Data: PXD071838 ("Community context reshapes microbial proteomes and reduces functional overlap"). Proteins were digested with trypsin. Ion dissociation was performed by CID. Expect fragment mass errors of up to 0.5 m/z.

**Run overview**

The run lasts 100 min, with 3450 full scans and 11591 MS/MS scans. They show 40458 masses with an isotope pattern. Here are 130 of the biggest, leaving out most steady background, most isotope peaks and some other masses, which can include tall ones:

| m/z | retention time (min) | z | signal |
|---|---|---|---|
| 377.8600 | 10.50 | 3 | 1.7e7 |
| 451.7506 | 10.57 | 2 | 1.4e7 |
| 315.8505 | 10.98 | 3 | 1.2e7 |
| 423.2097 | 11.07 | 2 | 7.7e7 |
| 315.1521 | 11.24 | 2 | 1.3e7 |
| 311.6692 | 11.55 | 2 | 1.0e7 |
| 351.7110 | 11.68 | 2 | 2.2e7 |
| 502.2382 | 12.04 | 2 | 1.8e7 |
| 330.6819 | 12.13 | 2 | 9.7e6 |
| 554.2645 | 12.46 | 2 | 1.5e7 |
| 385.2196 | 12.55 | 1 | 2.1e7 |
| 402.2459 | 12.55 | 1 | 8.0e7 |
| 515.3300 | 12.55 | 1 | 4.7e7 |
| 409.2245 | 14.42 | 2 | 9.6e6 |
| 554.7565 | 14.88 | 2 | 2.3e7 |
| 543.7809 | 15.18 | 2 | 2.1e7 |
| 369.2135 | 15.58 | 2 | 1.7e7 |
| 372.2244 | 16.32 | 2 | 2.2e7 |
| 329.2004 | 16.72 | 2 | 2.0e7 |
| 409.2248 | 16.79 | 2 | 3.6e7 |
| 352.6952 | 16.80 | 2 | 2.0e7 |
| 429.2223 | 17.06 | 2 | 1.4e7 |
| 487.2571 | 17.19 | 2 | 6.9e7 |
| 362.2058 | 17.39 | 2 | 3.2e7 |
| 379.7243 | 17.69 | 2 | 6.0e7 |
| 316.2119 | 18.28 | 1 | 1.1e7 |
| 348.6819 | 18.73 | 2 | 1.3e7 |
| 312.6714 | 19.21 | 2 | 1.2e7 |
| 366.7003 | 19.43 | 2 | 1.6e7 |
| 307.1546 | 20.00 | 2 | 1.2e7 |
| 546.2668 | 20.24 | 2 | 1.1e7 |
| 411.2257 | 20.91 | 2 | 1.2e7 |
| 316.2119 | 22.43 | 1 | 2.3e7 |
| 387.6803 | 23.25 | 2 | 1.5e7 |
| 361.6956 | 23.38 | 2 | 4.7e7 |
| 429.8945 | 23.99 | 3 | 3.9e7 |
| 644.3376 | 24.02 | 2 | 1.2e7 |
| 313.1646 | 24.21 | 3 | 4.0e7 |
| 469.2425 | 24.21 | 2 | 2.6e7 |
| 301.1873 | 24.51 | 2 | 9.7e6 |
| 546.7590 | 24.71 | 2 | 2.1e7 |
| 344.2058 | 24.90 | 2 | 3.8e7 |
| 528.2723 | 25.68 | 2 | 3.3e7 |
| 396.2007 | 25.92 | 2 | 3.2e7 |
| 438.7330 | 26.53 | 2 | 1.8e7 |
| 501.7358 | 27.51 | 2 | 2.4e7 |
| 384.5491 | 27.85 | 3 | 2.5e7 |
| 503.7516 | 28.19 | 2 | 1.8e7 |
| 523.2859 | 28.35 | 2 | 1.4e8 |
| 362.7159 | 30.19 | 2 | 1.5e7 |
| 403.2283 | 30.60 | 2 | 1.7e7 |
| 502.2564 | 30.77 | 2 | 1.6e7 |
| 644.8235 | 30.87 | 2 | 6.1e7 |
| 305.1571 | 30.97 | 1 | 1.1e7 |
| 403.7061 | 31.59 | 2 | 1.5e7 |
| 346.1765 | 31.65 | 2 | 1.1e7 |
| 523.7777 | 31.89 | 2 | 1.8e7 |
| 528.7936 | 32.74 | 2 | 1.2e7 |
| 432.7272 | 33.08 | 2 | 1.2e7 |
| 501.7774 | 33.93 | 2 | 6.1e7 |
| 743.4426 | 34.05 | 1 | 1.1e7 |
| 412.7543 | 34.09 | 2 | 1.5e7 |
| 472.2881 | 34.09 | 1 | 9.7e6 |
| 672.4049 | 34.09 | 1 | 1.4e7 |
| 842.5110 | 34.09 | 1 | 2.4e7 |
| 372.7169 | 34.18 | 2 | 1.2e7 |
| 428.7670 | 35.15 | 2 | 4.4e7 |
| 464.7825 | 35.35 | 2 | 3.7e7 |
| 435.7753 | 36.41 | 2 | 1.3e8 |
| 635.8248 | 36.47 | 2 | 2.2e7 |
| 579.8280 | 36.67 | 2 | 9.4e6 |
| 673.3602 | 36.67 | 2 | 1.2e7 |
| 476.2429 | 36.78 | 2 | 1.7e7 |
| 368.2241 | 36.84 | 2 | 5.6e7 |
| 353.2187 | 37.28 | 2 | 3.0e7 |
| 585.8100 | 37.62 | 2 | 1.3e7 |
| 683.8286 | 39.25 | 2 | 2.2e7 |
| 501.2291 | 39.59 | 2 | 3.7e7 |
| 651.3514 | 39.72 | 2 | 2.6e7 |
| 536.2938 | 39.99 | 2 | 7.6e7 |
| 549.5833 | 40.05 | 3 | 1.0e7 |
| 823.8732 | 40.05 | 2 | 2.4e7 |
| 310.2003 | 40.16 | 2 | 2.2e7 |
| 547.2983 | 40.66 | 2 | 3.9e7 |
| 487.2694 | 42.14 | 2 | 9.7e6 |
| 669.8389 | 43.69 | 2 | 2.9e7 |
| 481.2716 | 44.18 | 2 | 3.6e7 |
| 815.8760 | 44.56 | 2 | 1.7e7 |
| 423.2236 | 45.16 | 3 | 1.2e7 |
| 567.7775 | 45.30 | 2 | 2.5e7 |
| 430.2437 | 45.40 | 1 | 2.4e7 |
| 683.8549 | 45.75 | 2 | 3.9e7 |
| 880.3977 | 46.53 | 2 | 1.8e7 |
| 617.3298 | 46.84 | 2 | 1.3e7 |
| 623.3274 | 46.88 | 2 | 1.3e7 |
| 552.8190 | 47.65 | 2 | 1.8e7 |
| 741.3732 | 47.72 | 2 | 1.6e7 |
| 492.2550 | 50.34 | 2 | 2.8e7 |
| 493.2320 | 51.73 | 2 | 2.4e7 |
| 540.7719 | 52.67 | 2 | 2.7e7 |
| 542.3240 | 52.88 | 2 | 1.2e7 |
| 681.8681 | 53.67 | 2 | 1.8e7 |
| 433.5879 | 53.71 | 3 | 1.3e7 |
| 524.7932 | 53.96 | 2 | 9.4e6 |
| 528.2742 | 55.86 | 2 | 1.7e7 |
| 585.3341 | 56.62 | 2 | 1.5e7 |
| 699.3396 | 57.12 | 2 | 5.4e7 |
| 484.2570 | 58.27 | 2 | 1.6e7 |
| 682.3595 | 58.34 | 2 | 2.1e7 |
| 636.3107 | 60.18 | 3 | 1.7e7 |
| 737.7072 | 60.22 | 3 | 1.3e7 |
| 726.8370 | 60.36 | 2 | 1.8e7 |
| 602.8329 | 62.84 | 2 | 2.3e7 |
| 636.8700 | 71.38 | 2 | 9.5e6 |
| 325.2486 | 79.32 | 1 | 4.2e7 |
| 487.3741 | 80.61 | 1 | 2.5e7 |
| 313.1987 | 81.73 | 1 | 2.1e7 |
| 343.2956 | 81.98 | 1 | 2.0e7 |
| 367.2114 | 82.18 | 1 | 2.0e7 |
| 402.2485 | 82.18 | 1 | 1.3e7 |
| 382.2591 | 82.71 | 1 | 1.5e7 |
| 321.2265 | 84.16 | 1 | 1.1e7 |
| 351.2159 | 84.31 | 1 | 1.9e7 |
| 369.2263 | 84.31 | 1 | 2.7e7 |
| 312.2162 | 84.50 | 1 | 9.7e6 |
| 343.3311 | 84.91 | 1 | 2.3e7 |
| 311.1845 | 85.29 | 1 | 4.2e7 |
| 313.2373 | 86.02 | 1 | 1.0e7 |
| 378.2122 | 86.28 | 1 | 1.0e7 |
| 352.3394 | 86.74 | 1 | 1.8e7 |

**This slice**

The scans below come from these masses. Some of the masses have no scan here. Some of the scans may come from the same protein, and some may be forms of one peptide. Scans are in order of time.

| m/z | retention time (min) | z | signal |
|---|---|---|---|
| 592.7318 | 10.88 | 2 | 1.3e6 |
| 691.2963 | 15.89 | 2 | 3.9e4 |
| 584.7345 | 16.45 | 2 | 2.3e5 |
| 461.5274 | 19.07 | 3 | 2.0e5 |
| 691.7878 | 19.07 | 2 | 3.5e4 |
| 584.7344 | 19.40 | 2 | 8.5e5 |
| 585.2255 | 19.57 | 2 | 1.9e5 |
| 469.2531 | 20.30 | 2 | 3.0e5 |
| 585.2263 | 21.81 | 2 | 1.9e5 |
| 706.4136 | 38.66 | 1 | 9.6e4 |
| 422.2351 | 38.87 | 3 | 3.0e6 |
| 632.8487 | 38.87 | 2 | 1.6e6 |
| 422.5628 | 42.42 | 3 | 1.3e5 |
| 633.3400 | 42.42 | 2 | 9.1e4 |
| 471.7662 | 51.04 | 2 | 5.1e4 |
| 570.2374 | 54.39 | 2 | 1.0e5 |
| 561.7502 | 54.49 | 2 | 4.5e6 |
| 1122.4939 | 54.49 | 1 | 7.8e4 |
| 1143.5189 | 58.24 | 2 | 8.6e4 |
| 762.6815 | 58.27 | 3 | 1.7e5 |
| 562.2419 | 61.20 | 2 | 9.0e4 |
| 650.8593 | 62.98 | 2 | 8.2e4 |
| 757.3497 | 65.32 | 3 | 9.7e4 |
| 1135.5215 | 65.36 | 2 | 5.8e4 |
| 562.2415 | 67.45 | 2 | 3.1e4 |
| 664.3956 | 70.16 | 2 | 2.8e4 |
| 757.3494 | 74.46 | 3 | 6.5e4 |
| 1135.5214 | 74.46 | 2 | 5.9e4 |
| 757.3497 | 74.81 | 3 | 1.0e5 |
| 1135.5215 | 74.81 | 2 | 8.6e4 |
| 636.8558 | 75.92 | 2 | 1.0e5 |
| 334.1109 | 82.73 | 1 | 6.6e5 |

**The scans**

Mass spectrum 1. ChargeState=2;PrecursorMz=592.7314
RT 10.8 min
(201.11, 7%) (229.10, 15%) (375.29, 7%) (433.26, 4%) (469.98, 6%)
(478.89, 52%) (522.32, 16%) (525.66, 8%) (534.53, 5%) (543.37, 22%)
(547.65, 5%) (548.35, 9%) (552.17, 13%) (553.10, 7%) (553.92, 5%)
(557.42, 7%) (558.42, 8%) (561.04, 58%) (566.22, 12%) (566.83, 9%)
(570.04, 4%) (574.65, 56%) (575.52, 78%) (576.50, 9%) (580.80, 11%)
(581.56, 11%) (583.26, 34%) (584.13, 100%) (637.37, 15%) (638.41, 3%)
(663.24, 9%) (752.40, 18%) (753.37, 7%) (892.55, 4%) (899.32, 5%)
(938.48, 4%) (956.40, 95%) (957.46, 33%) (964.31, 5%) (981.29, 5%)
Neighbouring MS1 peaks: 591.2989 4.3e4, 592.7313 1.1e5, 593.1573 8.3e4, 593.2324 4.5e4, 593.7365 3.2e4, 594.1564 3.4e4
Peak annotations: {"201.11": "a2", "229.10": "b2", "375.29": "y4", "433.26": "b4", "478.89": "y9^2", "522.32": "y5", "543.37": "y10^2", "548.35": "b5", "584.13": "precursor-H2O^2", "637.37": "y6", "638.41": "y6 iso1", "663.24": "b6", "752.40": "y7", "753.37": "y7 iso1", "899.32": "y8", "938.48": "y9-H2O", "956.40": "y9", "957.46": "y9 iso1", "964.31": "b9-NH3", "981.29": "b9"}
Likeliest peptide: VEGM[Oxidation]DDM[Oxidation]GNGK, probability 99%

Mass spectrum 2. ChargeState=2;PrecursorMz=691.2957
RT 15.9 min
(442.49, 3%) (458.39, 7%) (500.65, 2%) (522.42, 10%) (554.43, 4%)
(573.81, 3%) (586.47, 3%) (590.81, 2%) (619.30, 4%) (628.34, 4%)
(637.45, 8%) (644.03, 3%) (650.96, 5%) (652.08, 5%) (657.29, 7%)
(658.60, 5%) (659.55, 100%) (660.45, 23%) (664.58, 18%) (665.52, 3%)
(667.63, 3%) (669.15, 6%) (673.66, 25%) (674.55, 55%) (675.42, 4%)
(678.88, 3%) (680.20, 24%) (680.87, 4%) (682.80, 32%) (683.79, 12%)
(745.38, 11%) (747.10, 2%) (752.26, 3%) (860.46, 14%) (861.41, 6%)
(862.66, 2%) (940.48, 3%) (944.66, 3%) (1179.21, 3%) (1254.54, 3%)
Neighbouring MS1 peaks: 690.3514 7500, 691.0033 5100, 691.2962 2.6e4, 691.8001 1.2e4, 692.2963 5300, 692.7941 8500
Against scan 1, the neutral mass is about 197.13 Da heavier. Shared peaks include that scan's y5 and y6. Moved by the same mass: scan 1's b5 to 745.38 (b7 here), b6 to 860.46 (b8 here).
Peak annotations: {"522.42": "y5", "637.45": "y6", "745.38": "b7", "860.46": "b8", "861.41": "b8 iso1", "940.48": "y9"}
Likeliest peptide: GRVEGMDDM[Oxidation]GNGK, probability 80%

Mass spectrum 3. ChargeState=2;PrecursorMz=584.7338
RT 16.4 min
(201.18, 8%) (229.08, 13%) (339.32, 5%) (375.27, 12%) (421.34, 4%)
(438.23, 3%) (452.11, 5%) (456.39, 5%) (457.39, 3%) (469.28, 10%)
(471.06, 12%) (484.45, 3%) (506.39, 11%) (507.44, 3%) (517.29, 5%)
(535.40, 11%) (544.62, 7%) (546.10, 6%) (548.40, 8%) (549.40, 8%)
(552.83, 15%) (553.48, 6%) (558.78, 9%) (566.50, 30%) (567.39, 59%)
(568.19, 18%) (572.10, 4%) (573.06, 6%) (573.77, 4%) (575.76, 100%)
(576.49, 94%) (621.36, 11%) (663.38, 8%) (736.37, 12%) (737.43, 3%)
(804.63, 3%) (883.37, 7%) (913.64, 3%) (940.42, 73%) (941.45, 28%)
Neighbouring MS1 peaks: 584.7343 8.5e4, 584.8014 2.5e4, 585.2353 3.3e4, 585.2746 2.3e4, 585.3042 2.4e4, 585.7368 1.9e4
Compared with scan 1, this peptide measures about 16.00 Da lighter. The peaks in common include scan 1's b2, b5, b6 and y4. Moved by the same mass: that scan's y5 to 506.39, y6 to 621.36, y7 to 736.37, y8 to 883.37, y9 to 940.42.
Peak annotations: {"201.18": "a2", "229.08": "b2", "375.27": "y4", "471.06": "y9^2", "506.39": "y5", "507.44": "y5 iso1", "535.40": "y10^2", "548.40": "b5", "575.76": "precursor-H2O^2", "621.36": "y6", "663.38": "b6", "736.37": "y7", "737.43": "y7 iso1", "883.37": "y8", "940.42": "y9", "941.45": "y9 iso1"}
Likeliest peptide: VEGM[Oxidation]DDMGNGK, probability 99%

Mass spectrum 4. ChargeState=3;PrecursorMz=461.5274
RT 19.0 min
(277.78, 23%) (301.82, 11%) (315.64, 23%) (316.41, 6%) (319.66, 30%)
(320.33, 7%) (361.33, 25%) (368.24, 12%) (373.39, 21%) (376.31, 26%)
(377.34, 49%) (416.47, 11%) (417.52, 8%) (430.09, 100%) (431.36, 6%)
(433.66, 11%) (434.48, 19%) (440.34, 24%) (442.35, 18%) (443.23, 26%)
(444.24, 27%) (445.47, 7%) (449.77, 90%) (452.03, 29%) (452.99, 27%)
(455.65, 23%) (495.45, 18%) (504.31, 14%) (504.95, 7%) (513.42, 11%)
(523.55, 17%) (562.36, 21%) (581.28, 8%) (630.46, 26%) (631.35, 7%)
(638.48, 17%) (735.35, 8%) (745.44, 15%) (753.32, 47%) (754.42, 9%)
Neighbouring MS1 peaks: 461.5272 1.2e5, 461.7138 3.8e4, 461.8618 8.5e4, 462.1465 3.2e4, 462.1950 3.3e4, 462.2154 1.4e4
Peak annotations: {"319.66": "y6^2", "373.39": "b7^2", "376.31": "y4", "377.34": "y7^2", "442.35": "b4", "455.65": "precursor-H2O^3", "495.45": "b9-H2O^2", "504.31": "b9^2", "581.28": "b11-H2O^2", "630.46": "b6", "631.35": "b6 iso1", "638.48": "y6", "735.35": "y7-H2O", "745.44": "b7", "753.32": "y7", "754.42": "y7 iso1"}
Likeliest peptide: GRVEGMDDM[Oxidation]GN[Deamidated]GK, probability 60%

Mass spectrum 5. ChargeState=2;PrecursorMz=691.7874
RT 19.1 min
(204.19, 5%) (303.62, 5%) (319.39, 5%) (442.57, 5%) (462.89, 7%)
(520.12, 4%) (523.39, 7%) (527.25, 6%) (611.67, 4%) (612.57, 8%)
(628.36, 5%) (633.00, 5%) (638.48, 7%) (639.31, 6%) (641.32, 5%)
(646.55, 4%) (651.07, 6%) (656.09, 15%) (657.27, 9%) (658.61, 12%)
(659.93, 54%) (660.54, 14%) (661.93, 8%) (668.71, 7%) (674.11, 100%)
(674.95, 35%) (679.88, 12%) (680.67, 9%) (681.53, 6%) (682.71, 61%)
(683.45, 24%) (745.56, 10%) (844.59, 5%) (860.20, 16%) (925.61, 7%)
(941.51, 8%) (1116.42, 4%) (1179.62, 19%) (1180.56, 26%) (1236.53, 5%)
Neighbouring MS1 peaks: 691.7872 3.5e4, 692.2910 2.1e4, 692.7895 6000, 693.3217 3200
Peak annotations: {"204.19": "y2", "319.39": "y3", "442.57": "b4", "523.39": "y5", "612.57": "b6-H2O", "638.48": "y6", "682.71": "precursor-H2O^2", "745.56": "b7", "941.51": "y9", "1179.62": "b11", "1236.53": "b12"}
Likeliest peptide: GRVEGMDDM[Oxidation]GN[Deamidated]GK, probability 98%

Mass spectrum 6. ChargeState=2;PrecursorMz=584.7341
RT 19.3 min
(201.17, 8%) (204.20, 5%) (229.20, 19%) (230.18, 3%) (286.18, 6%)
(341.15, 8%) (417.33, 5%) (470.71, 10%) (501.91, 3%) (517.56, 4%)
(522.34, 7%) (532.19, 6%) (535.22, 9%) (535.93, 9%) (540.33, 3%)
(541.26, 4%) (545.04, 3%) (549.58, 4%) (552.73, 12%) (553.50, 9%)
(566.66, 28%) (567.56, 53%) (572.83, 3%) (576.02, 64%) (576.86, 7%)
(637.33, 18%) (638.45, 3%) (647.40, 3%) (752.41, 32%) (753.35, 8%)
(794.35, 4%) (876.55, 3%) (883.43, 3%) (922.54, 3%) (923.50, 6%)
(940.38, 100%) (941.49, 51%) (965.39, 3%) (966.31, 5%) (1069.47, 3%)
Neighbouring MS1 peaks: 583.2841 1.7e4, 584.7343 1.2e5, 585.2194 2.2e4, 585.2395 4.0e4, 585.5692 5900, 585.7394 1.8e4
The same precursor as scan 3, but 3 min later. A modification may sit on another residue here, which would move the fragments between the two sites. Shared peaks include that scan's b2, y8, y9, y9^2 and y10^2.
Peak annotations: {"201.17": "a2", "204.20": "y2", "229.20": "b2", "286.18": "b3", "417.33": "b4", "470.71": "y9^2", "522.34": "y5", "532.19": "b5", "535.22": "y10^2", "576.02": "precursor-H2O^2", "637.33": "y6", "638.45": "y6 iso1", "647.40": "b6", "752.41": "y7", "753.35": "y7 iso1", "794.35": "b7", "883.43": "y8", "922.54": "y9-H2O", "940.38": "y9", "941.49": "y9 iso1", "965.39": "b9", "1069.47": "y10"}
Likeliest peptide: VEGMDDM[Oxidation]GNGK, probability 99%

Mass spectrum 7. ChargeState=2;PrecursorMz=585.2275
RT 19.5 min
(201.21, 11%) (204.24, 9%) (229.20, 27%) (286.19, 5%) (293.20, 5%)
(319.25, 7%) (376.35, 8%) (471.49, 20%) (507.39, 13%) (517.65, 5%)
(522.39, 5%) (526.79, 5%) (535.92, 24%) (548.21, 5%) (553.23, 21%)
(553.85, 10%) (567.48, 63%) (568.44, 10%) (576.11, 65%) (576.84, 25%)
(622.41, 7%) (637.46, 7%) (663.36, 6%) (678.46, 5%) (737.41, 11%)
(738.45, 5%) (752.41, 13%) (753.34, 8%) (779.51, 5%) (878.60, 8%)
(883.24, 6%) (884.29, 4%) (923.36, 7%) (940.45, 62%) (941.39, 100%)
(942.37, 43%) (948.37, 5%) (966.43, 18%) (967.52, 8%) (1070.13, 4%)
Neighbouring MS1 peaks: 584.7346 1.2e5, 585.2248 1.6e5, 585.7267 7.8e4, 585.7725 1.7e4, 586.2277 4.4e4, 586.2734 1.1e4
Compared with scan 6, this peptide measures about 0.99 Da heavier. Recurring here: that scan's b2, b3 and y2.
Peak annotations: {"201.21": "a2", "204.24": "y2", "229.20": "b2", "286.19": "b3", "319.25": "y3", "376.35": "y4", "471.49": "y9^2", "507.39": "y5", "526.79": "y10-H2O^2", "535.92": "y10^2", "548.21": "b5", "576.11": "precursor-H2O^2", "622.41": "y6", "663.36": "b6", "737.41": "y7", "738.45": "y7 iso1", "923.36": "y9-H2O", "941.39": "y9", "942.37": "y9 iso1", "948.37": "b9-H2O", "966.43": "b9", "967.52": "b9 iso1"}
Likeliest peptide: VEGM[Oxidation]DDMGN[Deamidated]GK, probability 99%

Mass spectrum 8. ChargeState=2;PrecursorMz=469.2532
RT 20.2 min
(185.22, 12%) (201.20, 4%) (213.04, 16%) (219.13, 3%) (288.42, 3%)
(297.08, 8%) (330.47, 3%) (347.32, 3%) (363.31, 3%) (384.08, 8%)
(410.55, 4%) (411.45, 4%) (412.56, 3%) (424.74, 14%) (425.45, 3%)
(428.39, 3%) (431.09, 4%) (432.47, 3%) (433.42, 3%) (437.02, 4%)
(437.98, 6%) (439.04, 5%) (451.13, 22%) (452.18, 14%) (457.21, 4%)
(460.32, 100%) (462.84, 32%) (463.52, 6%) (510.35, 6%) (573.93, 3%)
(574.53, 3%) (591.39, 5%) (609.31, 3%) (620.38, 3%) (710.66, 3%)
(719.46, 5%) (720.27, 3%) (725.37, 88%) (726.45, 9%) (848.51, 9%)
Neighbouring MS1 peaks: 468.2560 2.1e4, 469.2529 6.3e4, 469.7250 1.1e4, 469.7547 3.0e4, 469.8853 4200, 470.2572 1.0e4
Peak annotations: {"185.22": "a2", "201.20": "y2-H2O", "213.04": "b2", "219.13": "y2", "347.32": "y3", "363.31": "y6^2", "424.74": "b7^2", "428.39": "b4", "460.32": "precursor-H2O^2", "510.35": "y4", "591.39": "b5", "620.38": "y5-H2O", "719.46": "b6", "720.27": "b6 iso1", "725.37": "y6", "726.45": "y6 iso1", "848.51": "b7"}
Likeliest peptide: VISQYKQ[Deamidated]A, probability 99%

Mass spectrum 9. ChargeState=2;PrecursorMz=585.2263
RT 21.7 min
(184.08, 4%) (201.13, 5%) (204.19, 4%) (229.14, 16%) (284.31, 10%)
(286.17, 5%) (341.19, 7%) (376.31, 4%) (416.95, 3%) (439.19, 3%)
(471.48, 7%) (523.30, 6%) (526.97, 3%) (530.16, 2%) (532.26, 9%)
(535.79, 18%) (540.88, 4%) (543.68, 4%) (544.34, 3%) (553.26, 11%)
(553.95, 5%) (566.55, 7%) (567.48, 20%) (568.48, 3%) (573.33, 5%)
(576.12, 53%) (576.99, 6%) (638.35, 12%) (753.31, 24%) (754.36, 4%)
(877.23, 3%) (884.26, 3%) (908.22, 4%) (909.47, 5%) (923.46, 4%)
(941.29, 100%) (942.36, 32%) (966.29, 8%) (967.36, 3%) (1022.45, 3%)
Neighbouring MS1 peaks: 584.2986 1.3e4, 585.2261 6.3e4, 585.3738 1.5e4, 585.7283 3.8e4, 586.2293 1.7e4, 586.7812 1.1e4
Same precursor as scan 7, but 2 min later. A modification may sit on another residue here, which would move the fragments between the two sites. Recurring here: that scan's b2, b3, b9, y2, y4, y9 and y10^2.
Peak annotations: {"201.13": "a2", "204.19": "y2", "229.14": "b2", "286.17": "b3", "376.31": "y4", "523.30": "y5", "532.26": "b5", "535.79": "y10^2", "576.12": "precursor-H2O^2", "638.35": "y6", "753.31": "y7", "754.36": "y7 iso1", "884.26": "y8", "923.46": "y9-H2O", "941.29": "y9", "942.36": "y9 iso1", "966.29": "b9", "967.36": "b9 iso1"}
Likeliest peptide: VEGMDDM[Oxidation]GN[Deamidated]GK, probability 98%

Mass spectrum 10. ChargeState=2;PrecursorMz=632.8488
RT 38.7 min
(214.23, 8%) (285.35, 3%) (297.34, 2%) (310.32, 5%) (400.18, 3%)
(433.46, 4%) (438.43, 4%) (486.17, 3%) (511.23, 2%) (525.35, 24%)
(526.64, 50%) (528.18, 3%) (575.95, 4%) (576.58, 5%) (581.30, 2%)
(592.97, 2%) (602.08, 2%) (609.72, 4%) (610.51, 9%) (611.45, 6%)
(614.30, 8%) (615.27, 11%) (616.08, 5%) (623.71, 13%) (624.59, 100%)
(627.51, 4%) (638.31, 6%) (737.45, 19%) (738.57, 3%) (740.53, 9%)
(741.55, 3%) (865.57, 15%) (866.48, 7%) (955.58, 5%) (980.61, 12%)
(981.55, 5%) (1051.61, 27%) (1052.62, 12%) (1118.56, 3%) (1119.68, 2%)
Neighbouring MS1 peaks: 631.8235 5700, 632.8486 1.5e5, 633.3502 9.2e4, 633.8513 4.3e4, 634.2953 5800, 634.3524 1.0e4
Peak annotations: {"214.23": "b2", "285.35": "b3", "310.32": "y2", "400.18": "b4", "433.46": "y7^2", "438.43": "y3", "511.23": "b5-NH3", "525.35": "y4", "526.64": "y9^2", "575.95": "y10^2", "610.51": "b6-NH3", "623.71": "precursor-H2O^2", "627.51": "b6", "638.31": "y5", "737.45": "y6", "738.57": "y6 iso1", "740.53": "b7", "741.55": "b7 iso1", "865.57": "y7", "866.48": "y7 iso1", "955.58": "b9", "980.61": "y8", "981.55": "y8 iso1", "1051.61": "y9", "1052.62": "y9 iso1", "1118.56": "b10", "1119.68": "b10 iso1"}
Likeliest peptide: NVADKVISQYK, probability 99%

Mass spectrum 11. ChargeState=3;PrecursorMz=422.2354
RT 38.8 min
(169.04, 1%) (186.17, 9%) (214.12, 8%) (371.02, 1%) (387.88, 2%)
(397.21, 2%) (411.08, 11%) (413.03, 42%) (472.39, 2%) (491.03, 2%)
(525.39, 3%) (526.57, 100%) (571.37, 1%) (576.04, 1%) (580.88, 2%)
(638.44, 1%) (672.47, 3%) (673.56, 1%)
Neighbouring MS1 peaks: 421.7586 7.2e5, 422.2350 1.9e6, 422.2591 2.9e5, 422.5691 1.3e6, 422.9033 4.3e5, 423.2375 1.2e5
The same neutral mass as scan 10, at another charge and at about the same time. Shared peaks include that scan's b2, y4, y5 and y9^2.
Peak annotations: {"186.17": "a2", "214.12": "b2", "525.39": "y4", "526.57": "y9^2", "638.44": "y5"}
Likeliest peptide: NVADKVISQYK, probability 99%

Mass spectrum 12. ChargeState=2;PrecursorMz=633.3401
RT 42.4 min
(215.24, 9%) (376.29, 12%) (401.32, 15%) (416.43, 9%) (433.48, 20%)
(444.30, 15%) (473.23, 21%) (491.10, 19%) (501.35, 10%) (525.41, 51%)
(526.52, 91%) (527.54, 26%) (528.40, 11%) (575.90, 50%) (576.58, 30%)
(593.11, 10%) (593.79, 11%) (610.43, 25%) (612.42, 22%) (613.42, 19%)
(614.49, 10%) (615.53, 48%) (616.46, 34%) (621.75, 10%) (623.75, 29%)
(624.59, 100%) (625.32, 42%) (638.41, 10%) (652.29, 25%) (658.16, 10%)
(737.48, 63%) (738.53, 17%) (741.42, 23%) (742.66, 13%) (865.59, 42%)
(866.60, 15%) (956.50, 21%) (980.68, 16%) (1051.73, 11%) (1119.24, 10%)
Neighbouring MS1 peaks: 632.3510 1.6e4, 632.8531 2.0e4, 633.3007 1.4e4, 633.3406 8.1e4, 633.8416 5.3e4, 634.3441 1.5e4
Against scan 11, the neutral mass is about 0.98 Da heavier. Recurring here: scan 11's y4, y5 and y9^2.
Peak annotations: {"215.24": "b2", "401.32": "b4", "433.48": "y7^2", "491.10": "y8^2", "501.35": "a5", "525.41": "y4", "526.52": "y9^2", "575.90": "y10^2", "610.43": "b6-H2O", "624.59": "precursor-H2O^2", "625.32": "precursor-NH3^2", "638.41": "y5", "737.48": "y6", "738.53": "y6 iso1", "741.42": "b7", "865.59": "y7", "866.60": "y7 iso1", "956.50": "b9", "980.68": "y8", "1051.73": "y9"}
Likeliest peptide: N[Deamidated]VADKVISQYK, probability 99%

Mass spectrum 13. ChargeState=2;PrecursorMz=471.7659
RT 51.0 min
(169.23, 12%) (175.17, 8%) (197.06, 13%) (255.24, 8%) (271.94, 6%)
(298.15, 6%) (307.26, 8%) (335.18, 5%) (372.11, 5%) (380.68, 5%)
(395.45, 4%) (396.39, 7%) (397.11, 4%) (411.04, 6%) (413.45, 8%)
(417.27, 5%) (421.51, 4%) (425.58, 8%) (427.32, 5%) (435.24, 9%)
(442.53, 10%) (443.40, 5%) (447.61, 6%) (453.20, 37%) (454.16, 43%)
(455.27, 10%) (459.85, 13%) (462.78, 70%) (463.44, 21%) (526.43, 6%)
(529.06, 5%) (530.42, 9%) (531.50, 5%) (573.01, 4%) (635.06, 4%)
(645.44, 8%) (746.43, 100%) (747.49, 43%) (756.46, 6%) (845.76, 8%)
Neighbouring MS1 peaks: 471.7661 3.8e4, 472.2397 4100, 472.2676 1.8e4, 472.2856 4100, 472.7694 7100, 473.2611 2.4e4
Peak annotations: {"169.23": "a2", "175.17": "y1", "197.06": "b2", "298.15": "b3", "413.45": "b4", "417.27": "y3", "462.78": "precursor-H2O^2", "526.43": "b5", "530.42": "y4", "645.44": "y5", "746.43": "y6", "747.49": "y6 iso1"}
Likeliest peptide: PVTDLLER, probability 99%

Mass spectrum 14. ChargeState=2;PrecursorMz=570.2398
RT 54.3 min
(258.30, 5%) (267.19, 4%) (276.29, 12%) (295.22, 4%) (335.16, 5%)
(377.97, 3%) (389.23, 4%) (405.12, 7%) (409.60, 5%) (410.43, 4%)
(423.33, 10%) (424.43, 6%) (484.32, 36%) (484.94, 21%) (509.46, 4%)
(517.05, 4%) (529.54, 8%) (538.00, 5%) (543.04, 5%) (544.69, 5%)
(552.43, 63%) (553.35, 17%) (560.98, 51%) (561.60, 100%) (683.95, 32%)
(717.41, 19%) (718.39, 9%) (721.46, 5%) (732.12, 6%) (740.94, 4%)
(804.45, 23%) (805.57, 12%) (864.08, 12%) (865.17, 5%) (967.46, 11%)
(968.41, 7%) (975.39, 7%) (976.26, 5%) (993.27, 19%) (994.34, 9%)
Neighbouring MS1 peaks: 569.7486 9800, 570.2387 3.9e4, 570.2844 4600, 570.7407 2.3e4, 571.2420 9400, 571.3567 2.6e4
Peak annotations: {"258.30": "y2-H2O", "276.29": "y2", "423.33": "y3 or b4", "484.32": "y7^2", "561.60": "precursor-H2O^2", "717.41": "y5 or b6", "804.45": "y6", "805.57": "y6 iso1", "967.46": "y7", "968.41": "y7 iso1", "975.39": "b8-H2O", "976.26": "b8-H2O iso1", "993.27": "b8", "994.34": "b8 iso1"}
Likeliest peptide: GN[Deamidated]YSM[Oxidation]FFEK, probability 85%

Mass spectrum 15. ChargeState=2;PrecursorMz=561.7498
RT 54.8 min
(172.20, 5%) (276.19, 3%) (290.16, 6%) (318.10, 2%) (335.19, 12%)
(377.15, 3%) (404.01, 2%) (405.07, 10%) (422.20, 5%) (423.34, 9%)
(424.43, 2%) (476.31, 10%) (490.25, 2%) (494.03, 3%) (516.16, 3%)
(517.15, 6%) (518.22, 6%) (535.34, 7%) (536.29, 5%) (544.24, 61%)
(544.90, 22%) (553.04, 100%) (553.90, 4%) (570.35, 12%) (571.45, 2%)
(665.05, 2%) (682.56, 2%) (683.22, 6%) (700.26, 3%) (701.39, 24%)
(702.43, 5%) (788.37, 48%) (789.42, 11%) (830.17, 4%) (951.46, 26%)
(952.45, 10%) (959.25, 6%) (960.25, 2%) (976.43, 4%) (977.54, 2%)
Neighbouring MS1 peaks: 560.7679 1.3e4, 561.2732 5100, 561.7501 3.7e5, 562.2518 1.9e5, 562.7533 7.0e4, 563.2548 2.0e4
Compared with scan 14, the neutral mass is about 16.98 Da lighter. The peaks in common include that scan's y2. Moved by the same mass, divided by the ion's charge: scan 14's b8 to 976.43, y7^2 to 476.31.
Peak annotations: {"172.20": "b2", "276.19": "y2", "318.10": "b3-NH3", "335.19": "b3", "422.20": "b4", "423.34": "y3", "424.43": "y3 iso1", "476.31": "y7^2", "535.34": "b5-H2O", "553.04": "precursor-H2O^2", "570.35": "y4", "571.45": "y4 iso1", "700.26": "b6", "701.39": "y5", "702.43": "y5 iso1", "788.37": "y6", "789.42": "y6 iso1", "951.46": "y7", "952.45": "y7 iso1", "976.43": "b8", "977.54": "b8 iso1"}
Likeliest peptide: GNYSMFFEK, probability 99%

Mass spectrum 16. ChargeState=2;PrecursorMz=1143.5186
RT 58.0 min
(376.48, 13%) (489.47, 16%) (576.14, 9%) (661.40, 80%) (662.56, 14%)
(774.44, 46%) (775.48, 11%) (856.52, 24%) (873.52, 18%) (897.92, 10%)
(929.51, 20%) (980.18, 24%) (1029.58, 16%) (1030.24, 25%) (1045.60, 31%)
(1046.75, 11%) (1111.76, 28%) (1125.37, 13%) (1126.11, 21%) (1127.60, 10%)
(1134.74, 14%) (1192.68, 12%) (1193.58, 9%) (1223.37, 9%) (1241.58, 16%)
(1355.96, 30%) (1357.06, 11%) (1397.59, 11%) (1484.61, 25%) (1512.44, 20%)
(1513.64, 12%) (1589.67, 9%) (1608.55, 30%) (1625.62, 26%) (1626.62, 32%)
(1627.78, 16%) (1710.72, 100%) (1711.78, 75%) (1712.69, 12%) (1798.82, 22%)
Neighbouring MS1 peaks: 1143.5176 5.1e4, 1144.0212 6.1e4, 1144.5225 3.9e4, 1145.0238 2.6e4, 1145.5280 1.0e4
Peak annotations: {"376.48": "y3", "489.47": "y4", "576.14": "b5", "661.40": "y6", "662.56": "y6 iso1", "774.44": "y7", "775.48": "y7 iso1", "873.52": "y8", "929.51": "y16^2", "980.18": "y17^2", "1029.58": "y18^2", "1045.60": "y10", "1046.75": "y10 iso1", "1134.74": "precursor-H2O^2", "1192.68": "y11", "1193.58": "y11 iso1", "1241.58": "b10", "1484.61": "y13", "1512.44": "b13", "1513.64": "b13 iso1", "1625.62": "b14", "1626.62": "b14 iso1", "1710.72": "y15", "1711.78": "y15 iso1"}
Likeliest peptide: VEVTM[Oxidation]PEEYM[Oxidation]GDVIGDINSR, probability 99%

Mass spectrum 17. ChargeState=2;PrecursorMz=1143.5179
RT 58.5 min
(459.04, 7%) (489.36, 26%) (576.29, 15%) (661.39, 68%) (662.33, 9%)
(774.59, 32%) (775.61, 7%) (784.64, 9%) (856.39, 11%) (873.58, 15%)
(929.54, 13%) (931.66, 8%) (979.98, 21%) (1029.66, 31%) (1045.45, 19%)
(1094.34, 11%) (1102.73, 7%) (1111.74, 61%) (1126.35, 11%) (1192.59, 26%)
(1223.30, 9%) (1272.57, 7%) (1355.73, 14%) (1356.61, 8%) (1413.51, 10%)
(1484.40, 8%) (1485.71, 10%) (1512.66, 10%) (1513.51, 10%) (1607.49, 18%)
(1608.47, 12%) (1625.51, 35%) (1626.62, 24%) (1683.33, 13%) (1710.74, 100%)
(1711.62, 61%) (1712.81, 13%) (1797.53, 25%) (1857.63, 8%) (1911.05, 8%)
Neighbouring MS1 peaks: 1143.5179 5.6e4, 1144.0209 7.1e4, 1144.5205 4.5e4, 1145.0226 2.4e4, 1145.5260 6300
Same precursor as scan 16. The peaks in common include scan 16's y7, y8, y10, y11, y15, y16^2, y17^2 and y18^2.
Peak annotations: {"489.36": "y4", "576.29": "b5", "661.39": "y6", "662.33": "y6 iso1", "774.59": "y7", "775.61": "y7 iso1", "873.58": "y8", "929.54": "y16^2", "931.66": "b8", "979.98": "y17^2", "1029.66": "y18^2", "1045.45": "y10", "1094.34": "b9 or y19^2", "1192.59": "y11", "1355.73": "y12", "1356.61": "y12 iso1", "1413.51": "b12", "1512.66": "b13", "1513.51": "b13 iso1", "1625.51": "b14", "1626.62": "b14 iso1", "1710.74": "y15", "1711.62": "y15 iso1", "1857.63": "y16", "1911.05": "b17"}
Likeliest peptide: VEVTM[Oxidation]PEEYM[Oxidation]GDVIGDINSR, probability 99%

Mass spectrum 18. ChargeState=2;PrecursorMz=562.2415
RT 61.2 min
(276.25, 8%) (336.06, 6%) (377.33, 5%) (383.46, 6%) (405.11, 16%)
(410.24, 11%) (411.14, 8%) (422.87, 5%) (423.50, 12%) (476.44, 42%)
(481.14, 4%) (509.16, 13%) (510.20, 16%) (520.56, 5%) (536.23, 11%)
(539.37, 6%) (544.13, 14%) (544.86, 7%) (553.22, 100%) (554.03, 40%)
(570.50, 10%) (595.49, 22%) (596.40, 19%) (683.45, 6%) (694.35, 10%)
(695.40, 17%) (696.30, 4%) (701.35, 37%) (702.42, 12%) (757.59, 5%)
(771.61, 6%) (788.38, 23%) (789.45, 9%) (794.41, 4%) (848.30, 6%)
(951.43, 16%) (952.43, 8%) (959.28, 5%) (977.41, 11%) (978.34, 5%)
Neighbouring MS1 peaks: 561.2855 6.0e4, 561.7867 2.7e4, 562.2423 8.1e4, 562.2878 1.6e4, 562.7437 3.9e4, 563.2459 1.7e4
Relative to scan 15, the neutral mass is about 0.98 Da heavier. The peaks in common include scan 15's y2, y4, y5, y6, y7 and y7^2.
Peak annotations: {"276.25": "y2", "336.06": "b3", "405.11": "b4-H2O", "423.50": "y3 or b4", "476.44": "y7^2", "536.23": "b5-H2O", "553.22": "precursor-H2O^2", "570.50": "y4", "701.35": "y5", "702.42": "y5 iso1", "788.38": "y6", "789.45": "y6 iso1", "848.30": "b7", "951.43": "y7", "952.43": "y7 iso1", "959.28": "b8-H2O", "977.41": "b8", "978.34": "b8 iso1"}
Likeliest peptide: GN[Deamidated]YSMFFEK, probability 95%

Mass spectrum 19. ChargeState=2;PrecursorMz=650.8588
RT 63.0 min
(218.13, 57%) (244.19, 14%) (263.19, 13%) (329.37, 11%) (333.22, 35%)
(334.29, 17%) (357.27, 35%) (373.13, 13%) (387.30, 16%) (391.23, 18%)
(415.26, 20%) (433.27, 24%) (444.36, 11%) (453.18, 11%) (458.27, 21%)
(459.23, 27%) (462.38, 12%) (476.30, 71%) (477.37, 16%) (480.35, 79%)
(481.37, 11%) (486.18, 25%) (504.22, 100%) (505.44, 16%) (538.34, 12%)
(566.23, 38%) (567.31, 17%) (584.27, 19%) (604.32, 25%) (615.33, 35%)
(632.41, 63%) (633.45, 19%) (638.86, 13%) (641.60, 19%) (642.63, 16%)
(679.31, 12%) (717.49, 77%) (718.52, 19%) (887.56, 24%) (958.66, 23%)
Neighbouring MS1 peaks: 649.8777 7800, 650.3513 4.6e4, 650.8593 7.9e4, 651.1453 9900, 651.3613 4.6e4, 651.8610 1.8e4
Peak annotations: {"244.19": "b2 or y3-NH3", "357.27": "y4-NH3", "444.36": "y9^2", "453.18": "b5-H2O", "584.27": "b6", "604.32": "y6", "717.49": "y7", "718.52": "y7 iso1", "887.56": "y9", "958.66": "y10"}
Likeliest peptide: ENVAGIITEIGGK, probability 99%

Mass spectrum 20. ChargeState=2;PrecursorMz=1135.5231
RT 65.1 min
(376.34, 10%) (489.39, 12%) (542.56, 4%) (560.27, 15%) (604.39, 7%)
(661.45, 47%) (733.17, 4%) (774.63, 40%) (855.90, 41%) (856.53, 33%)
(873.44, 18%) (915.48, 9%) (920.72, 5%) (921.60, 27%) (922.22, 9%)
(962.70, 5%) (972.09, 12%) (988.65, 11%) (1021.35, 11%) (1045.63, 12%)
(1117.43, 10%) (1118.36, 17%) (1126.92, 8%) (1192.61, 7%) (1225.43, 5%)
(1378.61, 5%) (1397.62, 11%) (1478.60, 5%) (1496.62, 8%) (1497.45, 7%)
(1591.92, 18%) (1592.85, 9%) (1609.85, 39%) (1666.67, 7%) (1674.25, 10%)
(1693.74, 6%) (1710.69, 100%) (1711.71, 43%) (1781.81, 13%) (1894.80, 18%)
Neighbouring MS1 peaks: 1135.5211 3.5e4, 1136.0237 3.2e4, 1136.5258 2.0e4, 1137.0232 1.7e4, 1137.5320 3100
Against scan 17, the neutral mass is about 15.99 Da lighter. Shared peaks include that scan's y4, y6, y7, y8, y10, y11 and y15. Shifted by that mass: scan 17's b5 to 560.27, b8 to 915.48, b12 to 1397.62, b13 to 1496.62, b14 to 1609.85.
Peak annotations: {"376.34": "y3", "489.39": "y4", "542.56": "b5-H2O", "560.27": "b5", "604.39": "y5", "661.45": "y6", "774.63": "y7", "855.90": "y15^2", "873.44": "y8", "915.48": "b8", "921.60": "y16^2", "972.09": "y17^2", "988.65": "y9", "1045.63": "y10", "1192.61": "y11", "1225.43": "b10", "1397.62": "b12", "1478.60": "b13-H2O", "1496.62": "b13", "1497.45": "b13 iso1", "1591.92": "b14-H2O", "1592.85": "b14-H2O iso1", "1609.85": "b14", "1666.67": "b15", "1693.74": "y15-NH3", "1710.69": "y15", "1711.71": "y15 iso1", "1781.81": "b16", "1894.80": "b17"}
Likeliest peptide: VEVTMPEEYM[Oxidation]GDVIGDINSR, probability 99%

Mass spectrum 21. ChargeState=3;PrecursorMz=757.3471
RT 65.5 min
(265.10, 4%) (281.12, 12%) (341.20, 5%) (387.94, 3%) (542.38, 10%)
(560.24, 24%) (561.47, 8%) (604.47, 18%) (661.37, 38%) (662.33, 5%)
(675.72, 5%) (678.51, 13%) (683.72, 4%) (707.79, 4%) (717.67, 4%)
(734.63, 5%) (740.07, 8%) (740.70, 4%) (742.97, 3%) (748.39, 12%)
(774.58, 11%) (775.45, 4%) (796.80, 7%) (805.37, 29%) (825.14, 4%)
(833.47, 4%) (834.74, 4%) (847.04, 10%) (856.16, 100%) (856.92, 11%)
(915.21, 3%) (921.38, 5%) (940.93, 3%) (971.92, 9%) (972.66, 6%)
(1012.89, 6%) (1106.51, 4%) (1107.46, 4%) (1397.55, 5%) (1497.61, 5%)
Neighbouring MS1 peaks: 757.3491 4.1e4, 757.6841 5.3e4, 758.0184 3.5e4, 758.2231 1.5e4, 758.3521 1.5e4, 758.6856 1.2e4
The same neutral mass as scan 20, at another charge and at about the same time. Shared peaks include that scan's b5, b12, y6, y7, y15^2, y16^2 and y17^2.
Peak annotations: {"281.12": "b5^2", "387.94": "y7^2", "542.38": "b5-H2O", "560.24": "b5", "604.47": "y5 or b10-H2O^2", "661.37": "y6", "662.33": "y6 iso1", "678.51": "y12^2", "740.07": "b13-H2O^2", "742.97": "y13^2", "774.58": "y7", "775.45": "y7 iso1", "805.37": "b14^2", "825.14": "b15-H2O^2", "847.04": "y15-H2O^2", "856.16": "y15^2", "921.38": "y16^2", "971.92": "y17^2", "1397.55": "b12"}
Likeliest peptide: VEVTMPEEYM[Oxidation]GDVIGDINSR, probability 90%

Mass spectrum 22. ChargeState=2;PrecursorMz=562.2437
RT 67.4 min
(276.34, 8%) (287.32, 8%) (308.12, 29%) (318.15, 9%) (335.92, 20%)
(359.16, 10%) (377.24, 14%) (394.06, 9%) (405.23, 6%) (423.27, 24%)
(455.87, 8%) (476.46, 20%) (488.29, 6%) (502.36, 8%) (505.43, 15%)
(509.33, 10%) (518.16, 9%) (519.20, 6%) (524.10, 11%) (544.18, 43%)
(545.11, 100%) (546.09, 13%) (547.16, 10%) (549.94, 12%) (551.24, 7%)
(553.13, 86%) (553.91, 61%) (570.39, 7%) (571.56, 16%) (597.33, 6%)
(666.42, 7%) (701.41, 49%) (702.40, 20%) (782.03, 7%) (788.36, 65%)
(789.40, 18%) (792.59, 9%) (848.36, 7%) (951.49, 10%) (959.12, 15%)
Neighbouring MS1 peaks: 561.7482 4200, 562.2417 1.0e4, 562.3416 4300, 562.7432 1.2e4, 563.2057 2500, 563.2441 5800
Same precursor as scan 18, but 6 min later. The peaks in common include that scan's b7, y2, y4, y5, y6, y7 and y7^2.
Peak annotations: {"276.34": "y2", "308.12": "a3", "318.15": "b3-H2O", "423.27": "y3 or b4", "476.46": "y7^2", "553.13": "precursor-H2O^2", "570.39": "y4", "701.41": "y5", "702.40": "y5 iso1", "788.36": "y6", "789.40": "y6 iso1", "848.36": "b7", "951.49": "y7"}
Likeliest peptide: GN[Deamidated]YSMFFEK, probability 98%

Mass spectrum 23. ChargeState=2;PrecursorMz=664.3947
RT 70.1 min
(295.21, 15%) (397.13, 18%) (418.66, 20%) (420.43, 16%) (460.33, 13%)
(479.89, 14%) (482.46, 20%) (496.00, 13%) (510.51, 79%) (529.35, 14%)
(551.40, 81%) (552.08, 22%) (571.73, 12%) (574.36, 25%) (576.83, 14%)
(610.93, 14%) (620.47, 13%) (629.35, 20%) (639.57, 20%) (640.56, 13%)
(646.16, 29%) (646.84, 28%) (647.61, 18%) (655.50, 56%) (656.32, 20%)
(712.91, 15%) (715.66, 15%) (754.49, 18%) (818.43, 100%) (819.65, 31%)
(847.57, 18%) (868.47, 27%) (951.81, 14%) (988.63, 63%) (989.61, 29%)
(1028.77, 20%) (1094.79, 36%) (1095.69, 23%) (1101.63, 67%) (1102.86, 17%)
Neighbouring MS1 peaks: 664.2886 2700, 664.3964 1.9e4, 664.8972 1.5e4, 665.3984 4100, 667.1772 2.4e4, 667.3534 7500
Peak annotations: {"482.46": "a5", "510.51": "b5", "551.40": "y10^2", "574.36": "y5", "639.57": "b6", "655.50": "precursor-H2O^2", "754.49": "b7", "818.43": "y7", "988.63": "y9", "989.61": "y9 iso1", "1094.79": "b10", "1095.69": "b10 iso1", "1101.63": "y10"}
Likeliest peptide: ILLGIEDINISK, probability 99%

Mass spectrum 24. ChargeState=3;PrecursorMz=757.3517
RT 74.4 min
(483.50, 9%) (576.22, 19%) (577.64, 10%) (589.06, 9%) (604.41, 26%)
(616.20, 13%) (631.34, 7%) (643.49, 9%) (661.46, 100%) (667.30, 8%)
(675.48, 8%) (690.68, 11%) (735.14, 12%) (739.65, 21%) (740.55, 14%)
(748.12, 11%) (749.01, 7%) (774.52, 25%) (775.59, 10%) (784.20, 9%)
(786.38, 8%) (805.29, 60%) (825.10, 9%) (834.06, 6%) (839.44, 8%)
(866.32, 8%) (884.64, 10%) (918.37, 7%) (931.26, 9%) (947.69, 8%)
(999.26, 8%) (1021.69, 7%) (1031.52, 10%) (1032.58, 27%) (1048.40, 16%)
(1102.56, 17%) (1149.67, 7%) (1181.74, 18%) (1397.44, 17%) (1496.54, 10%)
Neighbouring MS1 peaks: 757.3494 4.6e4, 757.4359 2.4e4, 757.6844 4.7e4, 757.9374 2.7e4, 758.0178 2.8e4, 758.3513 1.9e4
The same neutral mass as scan 20, in a different charge state, but 9 min later. A modification may sit on another residue here, which would move the fragments between the two sites. Shared peaks include scan 20's b12, b13, y6 and y7.
Peak annotations: {"576.22": "b5", "589.06": "y11^2", "604.41": "y5 or b10-H2O^2", "661.46": "y6", "735.14": "y13^2", "774.52": "y7", "775.59": "y7 iso1", "784.20": "b7-H2O", "805.29": "b14^2", "825.10": "b15-H2O^2", "834.06": "b15^2", "931.26": "b8", "947.69": "b17^2", "1021.69": "y18^2", "1048.40": "b19^2", "1397.44": "b12", "1496.54": "b13"}
Likeliest peptide: VEVTM[Oxidation]PEEYMGDVIGDINSR, probability 85%

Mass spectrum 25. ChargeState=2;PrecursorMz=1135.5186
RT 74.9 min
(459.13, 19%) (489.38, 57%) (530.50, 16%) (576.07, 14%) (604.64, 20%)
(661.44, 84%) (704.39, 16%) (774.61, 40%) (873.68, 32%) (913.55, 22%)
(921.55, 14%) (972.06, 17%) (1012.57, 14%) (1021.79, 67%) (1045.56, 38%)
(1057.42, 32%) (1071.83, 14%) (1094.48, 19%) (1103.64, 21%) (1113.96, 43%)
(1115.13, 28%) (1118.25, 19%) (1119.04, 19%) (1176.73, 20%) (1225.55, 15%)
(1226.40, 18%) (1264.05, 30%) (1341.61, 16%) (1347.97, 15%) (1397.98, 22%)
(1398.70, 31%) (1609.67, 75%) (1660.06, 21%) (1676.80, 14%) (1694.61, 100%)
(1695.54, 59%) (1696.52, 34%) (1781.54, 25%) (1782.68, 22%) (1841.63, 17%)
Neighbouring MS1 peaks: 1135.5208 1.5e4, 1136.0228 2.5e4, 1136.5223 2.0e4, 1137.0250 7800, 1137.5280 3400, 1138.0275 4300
The same neutral mass as scan 21, in a different charge state, but 9 min later. A modification may sit on another residue here, which would move the fragments between the two sites. The peaks in common include that scan's y6, y7, y16^2 and y17^2.
Peak annotations: {"489.38": "y4", "604.64": "y5", "661.44": "y6", "774.61": "y7", "873.68": "y8", "913.55": "b8-H2O", "921.55": "y16^2", "972.06": "y17^2", "1012.57": "y18-H2O^2", "1021.79": "y18^2", "1045.56": "y10", "1094.48": "b9", "1176.73": "y11", "1225.55": "b10", "1609.67": "b14", "1676.80": "y15-H2O", "1694.61": "y15", "1695.54": "y15 iso1", "1841.63": "y16"}
Likeliest peptide: VEVTM[Oxidation]PEEYMGDVIGDINSR, probability 99%

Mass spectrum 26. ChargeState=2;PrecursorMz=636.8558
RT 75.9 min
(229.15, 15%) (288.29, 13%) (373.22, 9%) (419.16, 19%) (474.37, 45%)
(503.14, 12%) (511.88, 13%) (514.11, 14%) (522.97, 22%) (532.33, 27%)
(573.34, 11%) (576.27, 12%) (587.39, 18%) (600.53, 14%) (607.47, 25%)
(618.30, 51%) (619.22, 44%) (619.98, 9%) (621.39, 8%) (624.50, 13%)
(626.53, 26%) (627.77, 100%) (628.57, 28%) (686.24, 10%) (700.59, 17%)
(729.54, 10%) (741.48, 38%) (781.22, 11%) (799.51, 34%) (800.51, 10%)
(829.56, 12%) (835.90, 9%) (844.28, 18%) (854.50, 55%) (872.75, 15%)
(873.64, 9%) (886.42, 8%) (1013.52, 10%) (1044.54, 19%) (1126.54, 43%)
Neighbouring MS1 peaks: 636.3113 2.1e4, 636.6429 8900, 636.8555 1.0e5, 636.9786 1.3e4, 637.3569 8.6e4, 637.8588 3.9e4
Peak annotations: {"229.15": "b2", "288.29": "a3", "474.37": "y4", "522.97": "y9^2", "573.34": "b5", "587.39": "y5", "627.77": "precursor-H2O^2", "686.24": "b6", "700.59": "y6", "799.51": "b7", "800.51": "b7 iso1", "829.56": "y7", "1013.52": "b9", "1044.54": "y9", "1126.54": "b10"}
Likeliest peptide: DLSQELIDVIK, probability 99%

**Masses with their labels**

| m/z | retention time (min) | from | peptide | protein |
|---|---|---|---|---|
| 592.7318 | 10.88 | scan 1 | VEGM[Oxidation]DDM[Oxidation]GNGK | fusA |
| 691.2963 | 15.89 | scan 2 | GRVEGMDDM[Oxidation]GNGK (uncertain) | fusA, if the peptide is right |
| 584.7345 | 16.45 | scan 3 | VEGM[Oxidation]DDMGNGK | fusA |
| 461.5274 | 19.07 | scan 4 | GRVEGMDDM[Oxidation]GN[Deamidated]GK (uncertain) | fusA, if the peptide is right |
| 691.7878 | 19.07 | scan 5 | GRVEGMDDM[Oxidation]GN[Deamidated]GK | fusA |
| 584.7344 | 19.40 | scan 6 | VEGMDDM[Oxidation]GNGK | fusA |
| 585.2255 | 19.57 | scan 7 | VEGM[Oxidation]DDMGN[Deamidated]GK | fusA |
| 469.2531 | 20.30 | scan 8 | VISQYKQ[Deamidated]A | fusA |
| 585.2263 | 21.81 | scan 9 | VEGMDDM[Oxidation]GN[Deamidated]GK | fusA |
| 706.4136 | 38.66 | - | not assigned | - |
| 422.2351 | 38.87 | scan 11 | NVADKVISQYK | fusA |
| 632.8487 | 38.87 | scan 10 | NVADKVISQYK | fusA |
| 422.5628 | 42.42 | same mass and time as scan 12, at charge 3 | N[Deamidated]VADKVISQYK | fusA |
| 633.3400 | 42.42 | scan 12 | N[Deamidated]VADKVISQYK | fusA |
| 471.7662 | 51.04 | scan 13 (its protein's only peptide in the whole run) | PVTDLLER | Acyl-CoA synthetase (AMP-forming)/AMP-acid ligase II (A0A1M5SVB4) (rests on one peptide) |
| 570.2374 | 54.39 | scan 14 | GN[Deamidated]YSM[Oxidation]FFEK | fusA |
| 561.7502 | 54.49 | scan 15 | GNYSMFFEK | fusA |
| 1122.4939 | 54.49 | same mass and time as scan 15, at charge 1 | GNYSMFFEK | fusA |
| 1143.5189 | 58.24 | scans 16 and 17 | VEVTM[Oxidation]PEEYM[Oxidation]GDVIGDINSR | fusA |
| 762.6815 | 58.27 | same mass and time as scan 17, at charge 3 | VEVTM[Oxidation]PEEYM[Oxidation]GDVIGDINSR | fusA |
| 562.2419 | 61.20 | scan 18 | GN[Deamidated]YSMFFEK | fusA |
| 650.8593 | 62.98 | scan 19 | ENVAGIITEIGGK | Phosphoenolpyruvate-protein phosphotransferase (A0A1M5TQV7) |
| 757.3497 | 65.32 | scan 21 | VEVTMPEEYM[Oxidation]GDVIGDINSR | fusA |
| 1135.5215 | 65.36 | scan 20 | VEVTMPEEYM[Oxidation]GDVIGDINSR | fusA |
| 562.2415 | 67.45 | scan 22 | GN[Deamidated]YSMFFEK | fusA |
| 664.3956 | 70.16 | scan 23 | ILLGIEDINISK | Phosphoenolpyruvate-protein phosphotransferase (A0A1M5TQV7) |
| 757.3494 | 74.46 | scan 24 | VEVTM[Oxidation]PEEYMGDVIGDINSR | fusA |
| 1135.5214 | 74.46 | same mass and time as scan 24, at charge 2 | VEVTM[Oxidation]PEEYMGDVIGDINSR | fusA |
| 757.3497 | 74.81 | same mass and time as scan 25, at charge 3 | VEVTM[Oxidation]PEEYMGDVIGDINSR | fusA |
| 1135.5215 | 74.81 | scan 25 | VEVTM[Oxidation]PEEYMGDVIGDINSR | fusA |
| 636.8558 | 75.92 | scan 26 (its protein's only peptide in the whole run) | DLSQELIDVIK | miaB (rests on one peptide) |
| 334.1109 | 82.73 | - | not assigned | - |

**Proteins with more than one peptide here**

- Scans 1, 3, 5, 6, 7, 8, 9, 10, 11, 12, 14, 15, 16, 17, 18, 20, 21, 22, 24 and 25: 6 peptides of Elongation factor G (fusA, A0A1M5ZRX4, Butyrivibrio fibrisolvens). These scans cover residues 620-639, 641-653, 679-687 and 694-706 of its 706 residues. Scans 2 and 4 may belong here too.
- Scans 19 and 23: 2 peptides of Phosphoenolpyruvate-protein phosphotransferase (SAMN02745229_00590, A0A1M5TQV7, Butyrivibrio fibrisolvens). These scans cover residues 137-148 and 171-183 of its 568 residues.